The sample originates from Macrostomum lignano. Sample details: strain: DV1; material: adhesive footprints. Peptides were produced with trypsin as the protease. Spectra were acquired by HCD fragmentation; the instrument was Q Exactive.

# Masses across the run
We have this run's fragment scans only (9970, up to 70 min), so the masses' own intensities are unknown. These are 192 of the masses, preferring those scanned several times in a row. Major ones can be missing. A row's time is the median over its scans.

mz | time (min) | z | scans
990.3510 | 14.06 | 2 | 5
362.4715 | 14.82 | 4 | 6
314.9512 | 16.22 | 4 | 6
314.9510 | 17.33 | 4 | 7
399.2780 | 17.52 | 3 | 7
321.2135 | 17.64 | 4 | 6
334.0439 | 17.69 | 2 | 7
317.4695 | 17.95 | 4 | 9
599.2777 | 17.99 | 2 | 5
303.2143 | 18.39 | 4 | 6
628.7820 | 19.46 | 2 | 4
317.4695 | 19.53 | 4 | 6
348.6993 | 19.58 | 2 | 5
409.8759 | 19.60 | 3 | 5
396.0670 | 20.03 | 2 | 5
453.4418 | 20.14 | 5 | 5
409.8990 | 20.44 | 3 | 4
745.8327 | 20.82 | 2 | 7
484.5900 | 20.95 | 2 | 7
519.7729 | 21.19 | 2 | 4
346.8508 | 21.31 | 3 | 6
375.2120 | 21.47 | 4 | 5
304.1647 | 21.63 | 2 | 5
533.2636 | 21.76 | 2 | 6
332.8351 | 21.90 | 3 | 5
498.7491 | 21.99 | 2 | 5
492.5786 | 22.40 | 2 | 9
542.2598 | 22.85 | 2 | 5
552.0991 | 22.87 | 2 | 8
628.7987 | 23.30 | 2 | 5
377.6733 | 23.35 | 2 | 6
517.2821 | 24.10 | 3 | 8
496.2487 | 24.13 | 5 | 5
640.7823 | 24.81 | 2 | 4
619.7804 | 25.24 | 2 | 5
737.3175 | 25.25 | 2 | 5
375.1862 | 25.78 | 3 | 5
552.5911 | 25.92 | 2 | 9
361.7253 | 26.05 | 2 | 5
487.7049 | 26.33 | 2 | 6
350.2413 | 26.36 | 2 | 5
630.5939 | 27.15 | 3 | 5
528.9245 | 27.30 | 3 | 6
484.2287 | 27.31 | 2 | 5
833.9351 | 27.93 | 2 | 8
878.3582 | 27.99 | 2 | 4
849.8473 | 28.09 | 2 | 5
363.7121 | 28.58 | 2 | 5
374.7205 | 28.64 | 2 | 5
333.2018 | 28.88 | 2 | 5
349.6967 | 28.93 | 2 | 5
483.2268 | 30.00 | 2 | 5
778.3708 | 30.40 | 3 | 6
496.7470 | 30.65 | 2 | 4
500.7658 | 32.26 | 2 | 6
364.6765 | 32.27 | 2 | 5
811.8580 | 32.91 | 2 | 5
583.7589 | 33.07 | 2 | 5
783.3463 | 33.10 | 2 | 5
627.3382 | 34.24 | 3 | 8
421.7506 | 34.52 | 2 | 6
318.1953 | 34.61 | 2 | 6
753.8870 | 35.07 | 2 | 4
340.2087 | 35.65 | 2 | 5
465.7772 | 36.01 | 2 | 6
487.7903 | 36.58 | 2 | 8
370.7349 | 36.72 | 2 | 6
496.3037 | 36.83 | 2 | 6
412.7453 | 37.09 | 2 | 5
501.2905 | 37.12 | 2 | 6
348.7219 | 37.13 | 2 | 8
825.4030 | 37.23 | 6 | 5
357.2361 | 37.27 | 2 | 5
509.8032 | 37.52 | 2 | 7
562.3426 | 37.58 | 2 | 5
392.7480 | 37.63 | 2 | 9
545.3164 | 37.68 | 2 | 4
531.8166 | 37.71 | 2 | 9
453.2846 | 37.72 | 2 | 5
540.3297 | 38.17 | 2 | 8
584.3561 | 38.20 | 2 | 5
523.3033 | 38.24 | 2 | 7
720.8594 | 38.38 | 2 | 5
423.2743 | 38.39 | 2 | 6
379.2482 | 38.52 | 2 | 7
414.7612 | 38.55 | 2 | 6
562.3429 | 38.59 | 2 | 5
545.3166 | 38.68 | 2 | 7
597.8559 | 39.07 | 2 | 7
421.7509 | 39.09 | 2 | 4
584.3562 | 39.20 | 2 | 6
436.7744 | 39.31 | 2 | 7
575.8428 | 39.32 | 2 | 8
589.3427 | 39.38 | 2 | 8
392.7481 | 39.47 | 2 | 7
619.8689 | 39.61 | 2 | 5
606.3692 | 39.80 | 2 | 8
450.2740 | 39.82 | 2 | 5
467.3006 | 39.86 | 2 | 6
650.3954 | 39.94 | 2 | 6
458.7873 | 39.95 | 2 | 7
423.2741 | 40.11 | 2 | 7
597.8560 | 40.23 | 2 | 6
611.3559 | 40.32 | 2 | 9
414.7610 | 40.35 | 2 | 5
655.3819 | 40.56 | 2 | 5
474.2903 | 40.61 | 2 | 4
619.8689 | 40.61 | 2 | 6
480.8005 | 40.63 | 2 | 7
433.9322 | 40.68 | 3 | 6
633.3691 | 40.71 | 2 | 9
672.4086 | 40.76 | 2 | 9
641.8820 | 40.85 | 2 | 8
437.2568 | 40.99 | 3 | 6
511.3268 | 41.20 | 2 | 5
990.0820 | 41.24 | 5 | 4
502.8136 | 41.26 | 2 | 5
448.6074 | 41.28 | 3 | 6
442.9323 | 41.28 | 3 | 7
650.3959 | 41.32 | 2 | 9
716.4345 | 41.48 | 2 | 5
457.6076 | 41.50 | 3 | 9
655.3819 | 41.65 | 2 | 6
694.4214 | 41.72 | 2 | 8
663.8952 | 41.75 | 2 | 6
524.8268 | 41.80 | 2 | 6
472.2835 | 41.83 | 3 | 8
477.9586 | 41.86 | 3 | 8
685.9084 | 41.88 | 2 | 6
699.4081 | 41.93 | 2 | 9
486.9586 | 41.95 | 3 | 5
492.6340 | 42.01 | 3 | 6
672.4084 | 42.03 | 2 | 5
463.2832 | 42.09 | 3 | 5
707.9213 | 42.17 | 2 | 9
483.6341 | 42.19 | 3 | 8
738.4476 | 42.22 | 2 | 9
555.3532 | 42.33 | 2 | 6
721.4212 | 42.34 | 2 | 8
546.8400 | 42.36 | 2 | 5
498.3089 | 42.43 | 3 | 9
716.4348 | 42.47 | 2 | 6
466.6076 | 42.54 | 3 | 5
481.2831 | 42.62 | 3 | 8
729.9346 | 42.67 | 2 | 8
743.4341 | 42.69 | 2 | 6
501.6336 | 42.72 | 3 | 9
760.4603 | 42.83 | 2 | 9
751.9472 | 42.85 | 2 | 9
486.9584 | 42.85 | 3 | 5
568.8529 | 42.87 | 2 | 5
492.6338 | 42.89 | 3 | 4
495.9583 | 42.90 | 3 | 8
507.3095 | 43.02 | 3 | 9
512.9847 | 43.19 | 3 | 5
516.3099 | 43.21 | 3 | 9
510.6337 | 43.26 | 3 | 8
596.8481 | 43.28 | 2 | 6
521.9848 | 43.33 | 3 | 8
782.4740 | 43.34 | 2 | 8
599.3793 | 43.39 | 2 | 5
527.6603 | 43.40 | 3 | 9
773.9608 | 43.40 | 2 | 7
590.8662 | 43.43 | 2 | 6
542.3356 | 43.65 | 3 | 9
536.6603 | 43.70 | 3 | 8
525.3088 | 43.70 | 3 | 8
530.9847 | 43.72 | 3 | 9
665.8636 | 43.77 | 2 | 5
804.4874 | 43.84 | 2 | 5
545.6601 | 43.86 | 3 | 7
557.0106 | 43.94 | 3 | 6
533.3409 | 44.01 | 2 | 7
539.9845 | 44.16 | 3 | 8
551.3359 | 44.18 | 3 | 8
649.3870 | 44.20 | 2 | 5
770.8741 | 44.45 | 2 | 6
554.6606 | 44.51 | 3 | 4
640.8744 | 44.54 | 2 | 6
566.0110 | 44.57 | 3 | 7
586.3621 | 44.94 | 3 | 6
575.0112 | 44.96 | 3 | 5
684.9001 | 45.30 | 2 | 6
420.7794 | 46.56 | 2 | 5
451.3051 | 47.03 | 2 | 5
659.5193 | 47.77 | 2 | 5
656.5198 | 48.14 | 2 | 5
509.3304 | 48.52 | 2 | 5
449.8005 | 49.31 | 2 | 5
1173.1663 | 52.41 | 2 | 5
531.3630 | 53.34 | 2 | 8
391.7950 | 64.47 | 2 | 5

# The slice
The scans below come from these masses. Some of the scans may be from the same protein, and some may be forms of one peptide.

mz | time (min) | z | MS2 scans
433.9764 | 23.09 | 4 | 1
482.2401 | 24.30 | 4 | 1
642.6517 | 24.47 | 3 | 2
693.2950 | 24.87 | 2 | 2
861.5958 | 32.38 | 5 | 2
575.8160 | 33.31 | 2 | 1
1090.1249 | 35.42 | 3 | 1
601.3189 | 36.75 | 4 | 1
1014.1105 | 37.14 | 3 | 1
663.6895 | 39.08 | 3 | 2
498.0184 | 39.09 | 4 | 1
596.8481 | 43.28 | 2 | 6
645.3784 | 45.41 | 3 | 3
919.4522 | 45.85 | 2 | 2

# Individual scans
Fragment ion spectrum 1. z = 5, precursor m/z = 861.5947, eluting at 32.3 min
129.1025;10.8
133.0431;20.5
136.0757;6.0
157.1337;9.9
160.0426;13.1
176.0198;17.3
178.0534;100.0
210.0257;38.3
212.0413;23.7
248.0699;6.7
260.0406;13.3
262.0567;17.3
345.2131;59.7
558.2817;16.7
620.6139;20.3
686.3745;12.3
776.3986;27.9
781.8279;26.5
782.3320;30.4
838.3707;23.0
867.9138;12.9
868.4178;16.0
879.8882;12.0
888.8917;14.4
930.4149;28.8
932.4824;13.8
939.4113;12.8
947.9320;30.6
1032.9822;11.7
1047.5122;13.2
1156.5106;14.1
Possible sequences:
#1 ARAC(cam)VKPDQC(cam)TC(cam)DLTTLSC(cam)GLC(cam)SQGRC(cam)VN(deam)GVATC(cam)VPTK via the M+2 peak: 90%
Fragment assignments: y1-H2O = 129.1025 | imm C(cam) = 133.0431 | internal SC(cam) = 248.0699 | y3 = 345.2131 | b5 = 558.2817 | b6 = 686.3745 | y7 = 776.3986 | b13++ = 781.8279 | b13++ iso1 = 782.3320 | b14++ = 838.3707 | y16++ = 867.9138 | y16++ iso1 = 868.4178 | b15-H2O++ = 879.8882 | b15++ = 888.8917 | b16-H2O++ = 930.4149 | y9 = 932.4824 | b16++ = 939.4113 | y17++ = 947.9320 | y19++ = 1032.9822 | y10 = 1047.5122 | y21++ = 1156.5106

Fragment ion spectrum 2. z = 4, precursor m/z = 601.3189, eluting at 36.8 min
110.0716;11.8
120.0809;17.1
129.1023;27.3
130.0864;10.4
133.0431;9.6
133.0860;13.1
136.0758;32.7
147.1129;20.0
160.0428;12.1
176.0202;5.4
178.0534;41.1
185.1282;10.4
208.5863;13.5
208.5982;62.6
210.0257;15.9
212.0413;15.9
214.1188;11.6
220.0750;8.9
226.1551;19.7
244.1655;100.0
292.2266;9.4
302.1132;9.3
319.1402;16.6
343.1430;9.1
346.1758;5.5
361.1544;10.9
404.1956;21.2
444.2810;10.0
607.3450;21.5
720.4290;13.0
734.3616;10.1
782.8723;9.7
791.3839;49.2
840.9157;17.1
Possible sequences:
#1 C(cam)SLLHSHIRTFDNVIYSIPK via the M+2 peak: 90%
Fragment assignments: imm H = 110.0716 | imm F = 120.0809 | y1-H2O = 129.1023 | y1-NH3 = 130.0864 | a1 = 133.0431 | imm Y = 136.0758 | y1 = 147.1129 | internal NV = 214.1188 | a2 = 220.0750 | y2-H2O = 226.1551 | y2 = 244.1655 | b3-H2O = 343.1430 | b3 = 361.1544 | y4 = 444.2810 | y5 = 607.3450 | y6 = 720.4290 | b12++ = 734.3616 | b13-NH3++ = 782.8723 | b13++ = 791.3839 | b14++ = 840.9157

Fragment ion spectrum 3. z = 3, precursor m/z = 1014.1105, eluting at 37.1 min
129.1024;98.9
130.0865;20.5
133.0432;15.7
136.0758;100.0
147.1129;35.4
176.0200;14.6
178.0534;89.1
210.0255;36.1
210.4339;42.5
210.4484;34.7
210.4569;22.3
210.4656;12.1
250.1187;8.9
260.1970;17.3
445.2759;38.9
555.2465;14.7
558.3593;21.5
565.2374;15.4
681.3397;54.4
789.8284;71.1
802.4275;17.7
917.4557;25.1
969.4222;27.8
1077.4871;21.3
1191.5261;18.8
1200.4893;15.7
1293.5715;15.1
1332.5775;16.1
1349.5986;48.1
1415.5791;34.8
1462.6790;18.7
Possible sequences:
#1 C(cam)VKPN(-nh3)VC(cam)QC(cam)ATNYLGTNC(cam)DEDLNAIK: 70%
#2 something unlisted: 30%
Fragment assignments: y1-H2O = 129.1024 | y1-NH3 = 130.0865 | a1 = 133.0432 | imm Y = 136.0758 | y1 = 147.1129 | y2 = 260.1970 | y4 = 445.2759 | y5 = 558.3593 | b9++ = 565.2374 | b6 = 681.3397 | b13++ = 789.8284 | y7 = 802.4275 | y8 = 917.4557 | b8 = 969.4222 | y9 = 1077.4871 | y10 = 1191.5261 | b10 = 1200.4893 | y12-NH3 = 1332.5775 | y12 = 1349.5986 | b12 = 1415.5791 | y13 = 1462.6790

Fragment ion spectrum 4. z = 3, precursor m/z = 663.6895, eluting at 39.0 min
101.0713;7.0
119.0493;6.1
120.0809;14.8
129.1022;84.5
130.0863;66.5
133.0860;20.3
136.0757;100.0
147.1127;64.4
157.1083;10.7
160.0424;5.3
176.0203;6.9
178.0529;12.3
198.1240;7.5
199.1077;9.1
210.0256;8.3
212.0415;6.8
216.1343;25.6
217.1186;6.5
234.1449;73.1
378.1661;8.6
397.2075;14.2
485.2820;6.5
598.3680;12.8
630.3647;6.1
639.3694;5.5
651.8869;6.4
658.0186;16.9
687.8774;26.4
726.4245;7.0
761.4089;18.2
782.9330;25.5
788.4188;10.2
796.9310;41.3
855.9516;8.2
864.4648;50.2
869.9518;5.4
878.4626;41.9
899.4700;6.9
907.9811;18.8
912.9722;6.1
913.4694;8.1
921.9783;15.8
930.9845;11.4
Possible sequences:
#1 RQLSLQTYIRDFAYSK: 99%
Fragment assignments: imm Q = 101.0713 | imm F = 120.0809 | y1-H2O = 129.1022 | y1-NH3 = 130.0863 | imm Y = 136.0757 | y1 = 147.1127 | y3++ = 199.1077 | y2-H2O = 216.1343 | y2-NH3 = 217.1186 | y2 = 234.1449 | y3 = 397.2075 | b4 = 485.2820 | b5 = 598.3680 | b10++ = 630.3647 | p-NH3+++ = 658.0186 | b11++ = 687.8774 | b6 = 726.4245 | b12++ = 761.4089 | b13-NH3++ = 788.4188 | b13++ = 796.9310 | b14-NH3++ = 869.9518 | b14++ = 878.4626 | y15-H2O++ = 907.9811 | b15-H2O++ = 912.9722 | b15-NH3++ = 913.4694 | b15++ = 921.9783

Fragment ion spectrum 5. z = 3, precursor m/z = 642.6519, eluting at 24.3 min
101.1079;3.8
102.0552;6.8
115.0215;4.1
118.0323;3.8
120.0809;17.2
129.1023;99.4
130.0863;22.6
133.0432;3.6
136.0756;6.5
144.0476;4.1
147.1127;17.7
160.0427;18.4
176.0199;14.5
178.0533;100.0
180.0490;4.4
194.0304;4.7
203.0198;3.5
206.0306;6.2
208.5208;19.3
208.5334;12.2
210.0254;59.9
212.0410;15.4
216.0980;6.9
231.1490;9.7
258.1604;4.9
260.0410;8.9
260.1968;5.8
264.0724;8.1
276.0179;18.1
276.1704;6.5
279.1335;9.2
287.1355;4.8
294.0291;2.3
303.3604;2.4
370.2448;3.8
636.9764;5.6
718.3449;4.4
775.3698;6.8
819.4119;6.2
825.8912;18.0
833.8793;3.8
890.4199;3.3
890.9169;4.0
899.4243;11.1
Possible sequences:
#1 KFTNAEESSIC(cam)RDQLK: 90%
Fragment assignments: a1 = 101.1079 | imm E = 102.0552 | imm F = 120.0809 | y1-H2O = 129.1023 | y1-NH3 = 130.0863 | imm C(cam) = 133.0432 | y1 = 147.1127 | b2-H2O = 258.1604 | y2 = 260.1968 | b2 = 276.1704 | internal TNA = 287.1355 | y3-H2O = 370.2448 | p-NH3+++ = 636.9764 | y12++ = 718.3449 | y13++ = 775.3698 | y6 = 819.4119 | y14++ = 825.8912 | b14++ = 833.8793 | b15++ = 890.4199 | y15-NH3++ = 890.9169 | y15++ = 899.4243

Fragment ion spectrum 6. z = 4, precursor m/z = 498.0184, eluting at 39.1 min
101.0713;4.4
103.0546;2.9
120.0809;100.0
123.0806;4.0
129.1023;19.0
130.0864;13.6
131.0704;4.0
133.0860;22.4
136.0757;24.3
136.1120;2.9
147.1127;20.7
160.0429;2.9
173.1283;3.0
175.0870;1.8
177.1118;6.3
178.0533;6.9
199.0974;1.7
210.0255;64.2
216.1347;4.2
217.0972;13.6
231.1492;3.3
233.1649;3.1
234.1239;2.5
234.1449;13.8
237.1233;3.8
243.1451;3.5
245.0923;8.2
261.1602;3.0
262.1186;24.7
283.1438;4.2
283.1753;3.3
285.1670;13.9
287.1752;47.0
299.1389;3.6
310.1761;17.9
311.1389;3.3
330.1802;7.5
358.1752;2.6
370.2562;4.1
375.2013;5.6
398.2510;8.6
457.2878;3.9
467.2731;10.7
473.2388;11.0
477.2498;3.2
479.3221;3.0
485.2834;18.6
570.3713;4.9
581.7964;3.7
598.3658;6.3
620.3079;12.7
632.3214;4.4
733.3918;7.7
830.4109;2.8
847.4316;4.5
Same neutral mass as scan 4, in a different charge state and at about the same time. Recurring here: scan 4's b4, b5, y1 and y2.
Possible sequences:
#1 RQLSLQTYIRDFAYSK: 99%
Fragment assignments: imm Q = 101.0713 | imm F = 120.0809 | y1-H2O = 129.1023 | y1-NH3 = 130.0864 | imm Y = 136.0757 | y1 = 147.1127 | y2-H2O = 216.1347 | y2 = 234.1449 | b4++ = 243.1451 | b2 = 285.1670 | a3 = 370.2562 | b3 = 398.2510 | a4 = 457.2878 | b4-H2O = 467.2731 | b4 = 485.2834 | a5 = 570.3713 | y9++ = 581.7964 | b5 = 598.3658 | y10++ = 632.3214
Likely also present: FNIFYYK, charge 2, m/z 497.75; its peaks: b2 = 262.1186 | y2 = 310.1761 | b3 = 375.2013 | y3 = 473.2388 | y4 = 620.3079 | y5 = 733.3918 | y6 = 847.4316

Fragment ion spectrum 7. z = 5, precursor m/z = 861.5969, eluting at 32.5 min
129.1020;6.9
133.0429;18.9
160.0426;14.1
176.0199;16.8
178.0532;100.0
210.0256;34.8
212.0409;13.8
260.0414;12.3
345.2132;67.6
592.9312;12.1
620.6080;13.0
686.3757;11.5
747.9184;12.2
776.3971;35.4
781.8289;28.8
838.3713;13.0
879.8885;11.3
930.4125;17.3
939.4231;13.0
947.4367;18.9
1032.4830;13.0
Possible sequences:
#1 ARAC(cam)VKPDQC(cam)TC(cam)DLTTLSC(cam)GLC(cam)SQGRC(cam)VNGVATC(cam)VPTK via the M+3 peak: 60%
#2 something unlisted: 40%
Fragment assignments: y1-H2O = 129.1020 | imm C(cam) = 133.0429 | y3 = 345.2132 | b15+++ = 592.9312 | b6 = 686.3757 | y7 = 776.3971 | b13++ = 781.8289 | b14++ = 838.3713 | b15-H2O++ = 879.8885 | b16-H2O++ = 930.4125 | b16++ = 939.4231 | y17++ = 947.4367 | y19++ = 1032.4830

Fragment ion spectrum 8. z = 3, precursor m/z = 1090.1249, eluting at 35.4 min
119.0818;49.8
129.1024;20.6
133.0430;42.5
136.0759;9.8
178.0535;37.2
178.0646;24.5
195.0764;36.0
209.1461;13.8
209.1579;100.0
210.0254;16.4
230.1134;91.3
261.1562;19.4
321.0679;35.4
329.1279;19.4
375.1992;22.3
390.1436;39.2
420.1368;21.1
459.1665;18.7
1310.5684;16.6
Possible sequences:
#1 TQC(cam)C(cam)VGYDGSNC(cam)QTVVC(cam)FVDRGGC(cam)LNGGK: 60%
#2 something unlisted: 40%
Fragment assignments: y1-H2O = 129.1024 | imm C(cam) = 133.0430 | imm Y = 136.0759 | b2 = 230.1134 | y3 = 261.1562 | y4 = 375.1992 | b3 = 390.1436 | internal C(cam)C(cam)V = 420.1368 | y24++ = 1310.5684

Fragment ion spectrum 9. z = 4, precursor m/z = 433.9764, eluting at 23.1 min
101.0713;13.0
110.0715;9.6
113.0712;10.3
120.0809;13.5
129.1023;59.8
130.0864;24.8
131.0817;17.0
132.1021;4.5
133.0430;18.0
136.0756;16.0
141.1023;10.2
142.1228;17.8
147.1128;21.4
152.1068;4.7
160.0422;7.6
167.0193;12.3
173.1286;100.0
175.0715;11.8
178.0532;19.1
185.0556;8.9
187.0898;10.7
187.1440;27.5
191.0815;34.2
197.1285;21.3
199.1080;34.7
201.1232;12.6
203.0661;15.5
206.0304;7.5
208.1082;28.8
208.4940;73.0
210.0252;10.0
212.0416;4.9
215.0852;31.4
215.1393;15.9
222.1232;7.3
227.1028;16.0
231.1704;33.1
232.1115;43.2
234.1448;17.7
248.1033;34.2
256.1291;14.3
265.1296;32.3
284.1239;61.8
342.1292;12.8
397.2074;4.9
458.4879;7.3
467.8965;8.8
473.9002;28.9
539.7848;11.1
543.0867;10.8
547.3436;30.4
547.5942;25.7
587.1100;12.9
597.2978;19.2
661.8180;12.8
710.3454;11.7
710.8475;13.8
Possible sequences:
#1 ITVPEDSTHRVTYSK: 99%
Fragment assignments: imm H = 110.0715 | y1-H2O = 129.1023 | y1-NH3 = 130.0864 | imm Y = 136.0756 | y1 = 147.1128 | a2 = 187.1440 | b2-H2O = 197.1285 | y3++ = 199.1080 | b2 = 215.1393 | y2 = 234.1448 | internal PED = 342.1292 | y3 = 397.2074 | y12+++ = 473.9002 | y9++ = 539.7848 | y10++ = 597.2978 | y11++ = 661.8180 | y12++ = 710.3454 | y12++ iso1 = 710.8475

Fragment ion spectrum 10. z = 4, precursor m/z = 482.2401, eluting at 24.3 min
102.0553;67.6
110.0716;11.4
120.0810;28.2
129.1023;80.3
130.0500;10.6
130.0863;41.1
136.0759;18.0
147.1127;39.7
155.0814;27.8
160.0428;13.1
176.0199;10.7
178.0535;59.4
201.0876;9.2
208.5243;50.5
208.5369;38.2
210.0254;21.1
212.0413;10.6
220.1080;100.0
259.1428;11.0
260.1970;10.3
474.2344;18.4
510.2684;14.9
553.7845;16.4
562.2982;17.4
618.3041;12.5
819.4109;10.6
The same neutral mass as scan 5, in a different charge state and at about the same time. Shared peaks include scan 5's y1, y2 and y6.
Possible sequences:
#1 KFTNAEESSIC(cam)RDQLK: 90%
Fragment assignments: imm E = 102.0553 | imm F = 120.0810 | y1-H2O = 129.1023 | y1-NH3 = 130.0863 | y1 = 147.1127 | b2-NH3 = 259.1428 | y2 = 260.1970 | b4-NH3 = 474.2344 | y8++ = 510.2684 | y9++ = 553.7845 | b5 = 562.2982 | y10++ = 618.3041 | y6 = 819.4109

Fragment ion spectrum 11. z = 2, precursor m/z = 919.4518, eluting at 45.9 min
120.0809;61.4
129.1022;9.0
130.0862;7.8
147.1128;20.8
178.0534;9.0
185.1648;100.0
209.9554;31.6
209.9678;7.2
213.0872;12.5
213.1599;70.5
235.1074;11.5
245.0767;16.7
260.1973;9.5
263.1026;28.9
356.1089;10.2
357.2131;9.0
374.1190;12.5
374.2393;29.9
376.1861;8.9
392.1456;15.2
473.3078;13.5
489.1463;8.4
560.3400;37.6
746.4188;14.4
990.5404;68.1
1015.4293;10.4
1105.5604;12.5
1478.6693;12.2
Possible sequences:
#1 VLFDEEDPFWSVNIK: 99%
Fragment assignments: imm F = 120.0809 | y1-H2O = 129.1022 | y1-NH3 = 130.0862 | y1 = 147.1128 | a2 = 185.1648 | internal DP = 213.0872 | b2 = 213.1599 | internal FD-CO = 235.1074 | internal DE = 245.0767 | y2 = 260.1973 | internal FD = 263.1026 | internal DEE-H2O = 356.1089 | y3-NH3 = 357.2131 | internal DEE = 374.1190 | y3 = 374.2393 | internal LFD = 376.1861 | internal FDE = 392.1456 | y4 = 473.3078 | internal DEED = 489.1463 | y5 = 560.3400 | y6 = 746.4188 | y8 = 990.5404 | y9 = 1105.5604 | y12 = 1478.6693

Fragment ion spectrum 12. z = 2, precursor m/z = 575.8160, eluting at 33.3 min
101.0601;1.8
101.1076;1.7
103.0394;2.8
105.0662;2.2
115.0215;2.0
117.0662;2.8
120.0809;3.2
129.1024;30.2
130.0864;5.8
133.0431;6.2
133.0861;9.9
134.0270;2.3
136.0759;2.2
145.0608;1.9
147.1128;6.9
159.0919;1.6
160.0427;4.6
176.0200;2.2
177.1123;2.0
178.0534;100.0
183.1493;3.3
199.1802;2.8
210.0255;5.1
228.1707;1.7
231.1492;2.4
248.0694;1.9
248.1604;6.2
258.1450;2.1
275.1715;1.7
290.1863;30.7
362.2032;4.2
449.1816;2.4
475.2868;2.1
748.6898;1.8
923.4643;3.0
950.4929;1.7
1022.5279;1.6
Possible sequences:
#1 KVDWFLSQK: 90%
Fragment assignments: a1 = 101.1076 | imm F = 120.0809 | y1-H2O = 129.1024 | y1-NH3 = 130.0864 | y1 = 147.1128 | imm W = 159.0919 | b2 = 228.1707 | y2-NH3 = 258.1450 | y2 = 275.1715 | y3 = 362.2032 | y4 = 475.2868 | y7 = 923.4643 | y8 = 1022.5279

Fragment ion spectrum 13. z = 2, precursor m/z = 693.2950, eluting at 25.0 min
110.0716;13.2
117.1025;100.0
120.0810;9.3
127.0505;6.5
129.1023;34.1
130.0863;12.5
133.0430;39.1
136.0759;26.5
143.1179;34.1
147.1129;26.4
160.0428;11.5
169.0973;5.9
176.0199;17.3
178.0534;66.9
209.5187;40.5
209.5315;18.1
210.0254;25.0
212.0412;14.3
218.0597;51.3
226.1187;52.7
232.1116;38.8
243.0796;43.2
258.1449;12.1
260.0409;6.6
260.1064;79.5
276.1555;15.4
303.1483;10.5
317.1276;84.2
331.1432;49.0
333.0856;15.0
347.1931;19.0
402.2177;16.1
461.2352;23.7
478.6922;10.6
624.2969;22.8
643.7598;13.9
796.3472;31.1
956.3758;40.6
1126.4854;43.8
Possible sequences:
#1 VC(cam)GLC(cam)GDYNAEK: 99%
Fragment assignments: y1-H2O = 129.1023 | y1-NH3 = 130.0863 | imm C(cam) = 133.0430 | imm Y = 136.0759 | y1 = 147.1129 | internal C(cam)G = 218.0597 | a2 = 232.1116 | y2-H2O = 258.1449 | b2 = 260.1064 | y2 = 276.1555 | b3 = 317.1276 | internal C(cam)GL = 331.1432 | internal C(cam)GD = 333.0856 | y3 = 347.1931 | y4 = 461.2352 | y8++ = 478.6922 | y5 = 624.2969 | y11++ = 643.7598 | y7 = 796.3472 | y8 = 956.3758 | y10 = 1126.4854

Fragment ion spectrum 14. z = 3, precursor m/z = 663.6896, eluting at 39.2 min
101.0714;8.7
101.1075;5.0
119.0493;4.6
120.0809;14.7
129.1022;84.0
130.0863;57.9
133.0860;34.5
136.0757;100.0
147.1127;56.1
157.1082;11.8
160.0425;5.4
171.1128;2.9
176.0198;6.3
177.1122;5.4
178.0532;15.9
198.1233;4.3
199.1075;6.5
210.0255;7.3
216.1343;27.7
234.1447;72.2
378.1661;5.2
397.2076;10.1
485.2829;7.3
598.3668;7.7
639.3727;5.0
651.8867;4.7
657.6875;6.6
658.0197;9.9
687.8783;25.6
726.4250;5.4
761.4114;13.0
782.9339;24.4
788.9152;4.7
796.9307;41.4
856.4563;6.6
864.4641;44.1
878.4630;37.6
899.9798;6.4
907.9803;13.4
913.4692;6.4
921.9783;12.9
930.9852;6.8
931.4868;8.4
Same precursor as scan 4 and at about the same time. Recurring here: scan 4's b12++, b13++, b14++, b15++, y1, y2, y3 and y3++.
Possible sequences:
#1 RQLSLQTYIRDFAYSK: 99%
Fragment assignments: imm Q = 101.0714 | imm K = 101.1075 | imm F = 120.0809 | y1-H2O = 129.1022 | y1-NH3 = 130.0863 | imm Y = 136.0757 | y1 = 147.1127 | y3++ = 199.1075 | y2-H2O = 216.1343 | y2 = 234.1447 | y3 = 397.2076 | b4 = 485.2829 | b5 = 598.3668 | p-H2O+++ = 657.6875 | p-NH3+++ = 658.0197 | b11++ = 687.8783 | b6 = 726.4250 | b12++ = 761.4114 | b13++ = 796.9307 | b14++ = 878.4630 | y15-H2O++ = 907.9803 | b15-NH3++ = 913.4692 | b15++ = 921.9783

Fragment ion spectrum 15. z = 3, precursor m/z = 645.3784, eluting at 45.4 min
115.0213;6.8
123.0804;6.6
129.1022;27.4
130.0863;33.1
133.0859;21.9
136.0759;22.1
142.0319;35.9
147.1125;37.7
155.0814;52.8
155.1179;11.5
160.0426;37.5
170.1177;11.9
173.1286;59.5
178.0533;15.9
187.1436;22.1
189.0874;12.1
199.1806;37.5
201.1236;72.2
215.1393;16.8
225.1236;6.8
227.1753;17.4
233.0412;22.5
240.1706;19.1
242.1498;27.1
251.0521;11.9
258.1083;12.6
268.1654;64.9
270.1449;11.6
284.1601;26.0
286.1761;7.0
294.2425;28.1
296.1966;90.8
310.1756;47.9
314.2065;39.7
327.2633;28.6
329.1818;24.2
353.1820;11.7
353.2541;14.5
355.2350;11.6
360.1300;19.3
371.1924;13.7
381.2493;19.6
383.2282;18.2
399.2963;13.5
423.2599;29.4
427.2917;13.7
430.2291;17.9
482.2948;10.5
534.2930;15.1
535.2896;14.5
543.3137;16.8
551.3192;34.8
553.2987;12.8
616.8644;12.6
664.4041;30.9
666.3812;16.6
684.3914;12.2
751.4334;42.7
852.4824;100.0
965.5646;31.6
Possible sequences:
#1 LSIISSTPGLITSIQLYK: 99%
Fragment assignments: y1-H2O = 129.1022 | y1-NH3 = 130.0863 | imm Y = 136.0759 | y1 = 147.1125 | internal PG = 155.0814 | a2 = 173.1286 | internal IT-CO = 187.1436 | internal ST = 189.0874 | internal II-CO = 199.1806 | b2 = 201.1236 | internal IT = 215.1393 | internal II = 227.1753 | internal IQ = 242.1498 | internal PGL = 268.1654 | b3-H2O = 296.1966 | y2 = 310.1756 | b3 = 314.2065 | internal SIQ = 329.1818 | internal IQL = 355.2350 | internal PGLI = 381.2493 | a4 = 399.2963 | y3 = 423.2599 | b4 = 427.2917 | internal TSIQ = 430.2291 | internal PGLIT = 482.2948 | y4-NH3 = 534.2930 | y4 = 551.3192 | y11++ = 616.8644 | y5 = 664.4041 | b7-H2O = 684.3914 | y6 = 751.4334 | y7 = 852.4824 | y8 = 965.5646

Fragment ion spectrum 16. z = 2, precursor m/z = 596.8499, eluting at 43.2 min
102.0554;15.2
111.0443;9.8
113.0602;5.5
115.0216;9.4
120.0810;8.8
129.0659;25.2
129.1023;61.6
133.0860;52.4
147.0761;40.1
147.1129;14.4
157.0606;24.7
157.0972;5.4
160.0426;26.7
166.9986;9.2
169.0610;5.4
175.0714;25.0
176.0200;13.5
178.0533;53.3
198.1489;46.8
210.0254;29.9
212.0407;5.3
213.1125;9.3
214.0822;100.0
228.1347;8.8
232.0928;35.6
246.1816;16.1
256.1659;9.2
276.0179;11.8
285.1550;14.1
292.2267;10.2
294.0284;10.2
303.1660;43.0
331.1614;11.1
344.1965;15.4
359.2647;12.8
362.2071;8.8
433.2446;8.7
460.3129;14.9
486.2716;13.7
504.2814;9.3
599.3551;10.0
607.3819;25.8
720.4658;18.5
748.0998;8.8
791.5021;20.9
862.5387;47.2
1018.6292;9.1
Possible sequences:
#1 SSGVAAIFTLVK: 99%
Fragment assignments: imm F = 120.0810 | y1-H2O = 129.1023 | a2 = 147.0761 | y1 = 147.1129 | b2-H2O = 157.0606 | internal GV = 157.0972 | b2 = 175.0714 | b3-H2O = 214.0822 | internal GVA = 228.1347 | b3 = 232.0928 | y2 = 246.1816 | internal AAI = 256.1659 | a4 = 303.1660 | b4 = 331.1614 | internal IFT-H2O = 344.1965 | y3 = 359.2647 | internal IFT = 362.2071 | internal AIFT = 433.2446 | y4 = 460.3129 | y5 = 607.3819 | y6 = 720.4658 | y7 = 791.5021 | y8 = 862.5387 | y10 = 1018.6292

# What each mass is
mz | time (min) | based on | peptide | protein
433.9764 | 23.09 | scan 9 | ITVPEDSTHRVTYSK | Vitellogenin domain-containing protein (A0A1I8JCU4)
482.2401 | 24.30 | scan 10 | KFTNAEESSIC(cam)RDQLK | Vitellogenin domain-containing protein (A0A1I8JCU4)
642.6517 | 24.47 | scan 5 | KFTNAEESSIC(cam)RDQLK | Vitellogenin domain-containing protein (A0A1I8JCU4)
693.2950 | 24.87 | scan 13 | VC(cam)GLC(cam)GDYNAEK | Vitellogenin domain-containing protein (A0A1I8JCU4)
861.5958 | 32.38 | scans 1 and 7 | ARAC(cam)VKPDQC(cam)TC(cam)DLTTLSC(cam)GLC(cam)SQGRC(cam)VN(deam)GVATC(cam)VPTK via the M+2 peak | a variant or close relative of SCO-spondin (A0A267FNX5)
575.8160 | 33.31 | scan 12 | KVDWFLSQK | Vitellogenin domain-containing protein (A0A1I8JCU4)
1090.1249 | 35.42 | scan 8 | TQC(cam)C(cam)VGYDGSNC(cam)QTVVC(cam)FVDRGGC(cam)LNGGK (uncertain) | SCO-spondin (A0A267FNX5), if the peptide is right
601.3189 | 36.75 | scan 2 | C(cam)SLLHSHIRTFDNVIYSIPK via the M+2 peak | Vitellogenin domain-containing protein (A0A1I8JCU4)
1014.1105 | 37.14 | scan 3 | C(cam)VKPN(-nh3)VC(cam)QC(cam)ATNYLGTNC(cam)DEDLNAIK (uncertain) | SCO-spondin (A0A267FNX5), if the peptide is right
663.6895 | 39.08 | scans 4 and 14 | RQLSLQTYIRDFAYSK | SCO-spondin (A0A267FNX5)
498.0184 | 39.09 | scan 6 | RQLSLQTYIRDFAYSK | SCO-spondin (A0A267FNX5)
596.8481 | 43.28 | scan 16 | SSGVAAIFTLVK | a variant or close relative of SCO-spondin (A0A267FNX5)
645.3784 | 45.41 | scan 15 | LSIISSTPGLITSIQLYK | a variant or close relative of SCO-spondin (A0A267FNX5)
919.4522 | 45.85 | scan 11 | VLFDEEDPFWSVNIK | Vitellogenin domain-containing protein (A0A1I8JCU4)

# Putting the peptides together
- Scans 1, 4, 6, 14, 15 and 16: 4 peptides of SCO-spondin (BOX15_Mlig000138g1, A0A267FNX5) or of its close relatives. Scans 3, 7 and 8 may belong here too.
- Scans 2, 5, 9, 10, 11, 12 and 13: 6 peptides of Vitellogenin domain-containing protein (A0A1I8JCU4). These scans cover residues 139-153, 1332-1340, 1433-1452, 1598-1609, 1831-1846 and 1935-1949 of its 2081 residues.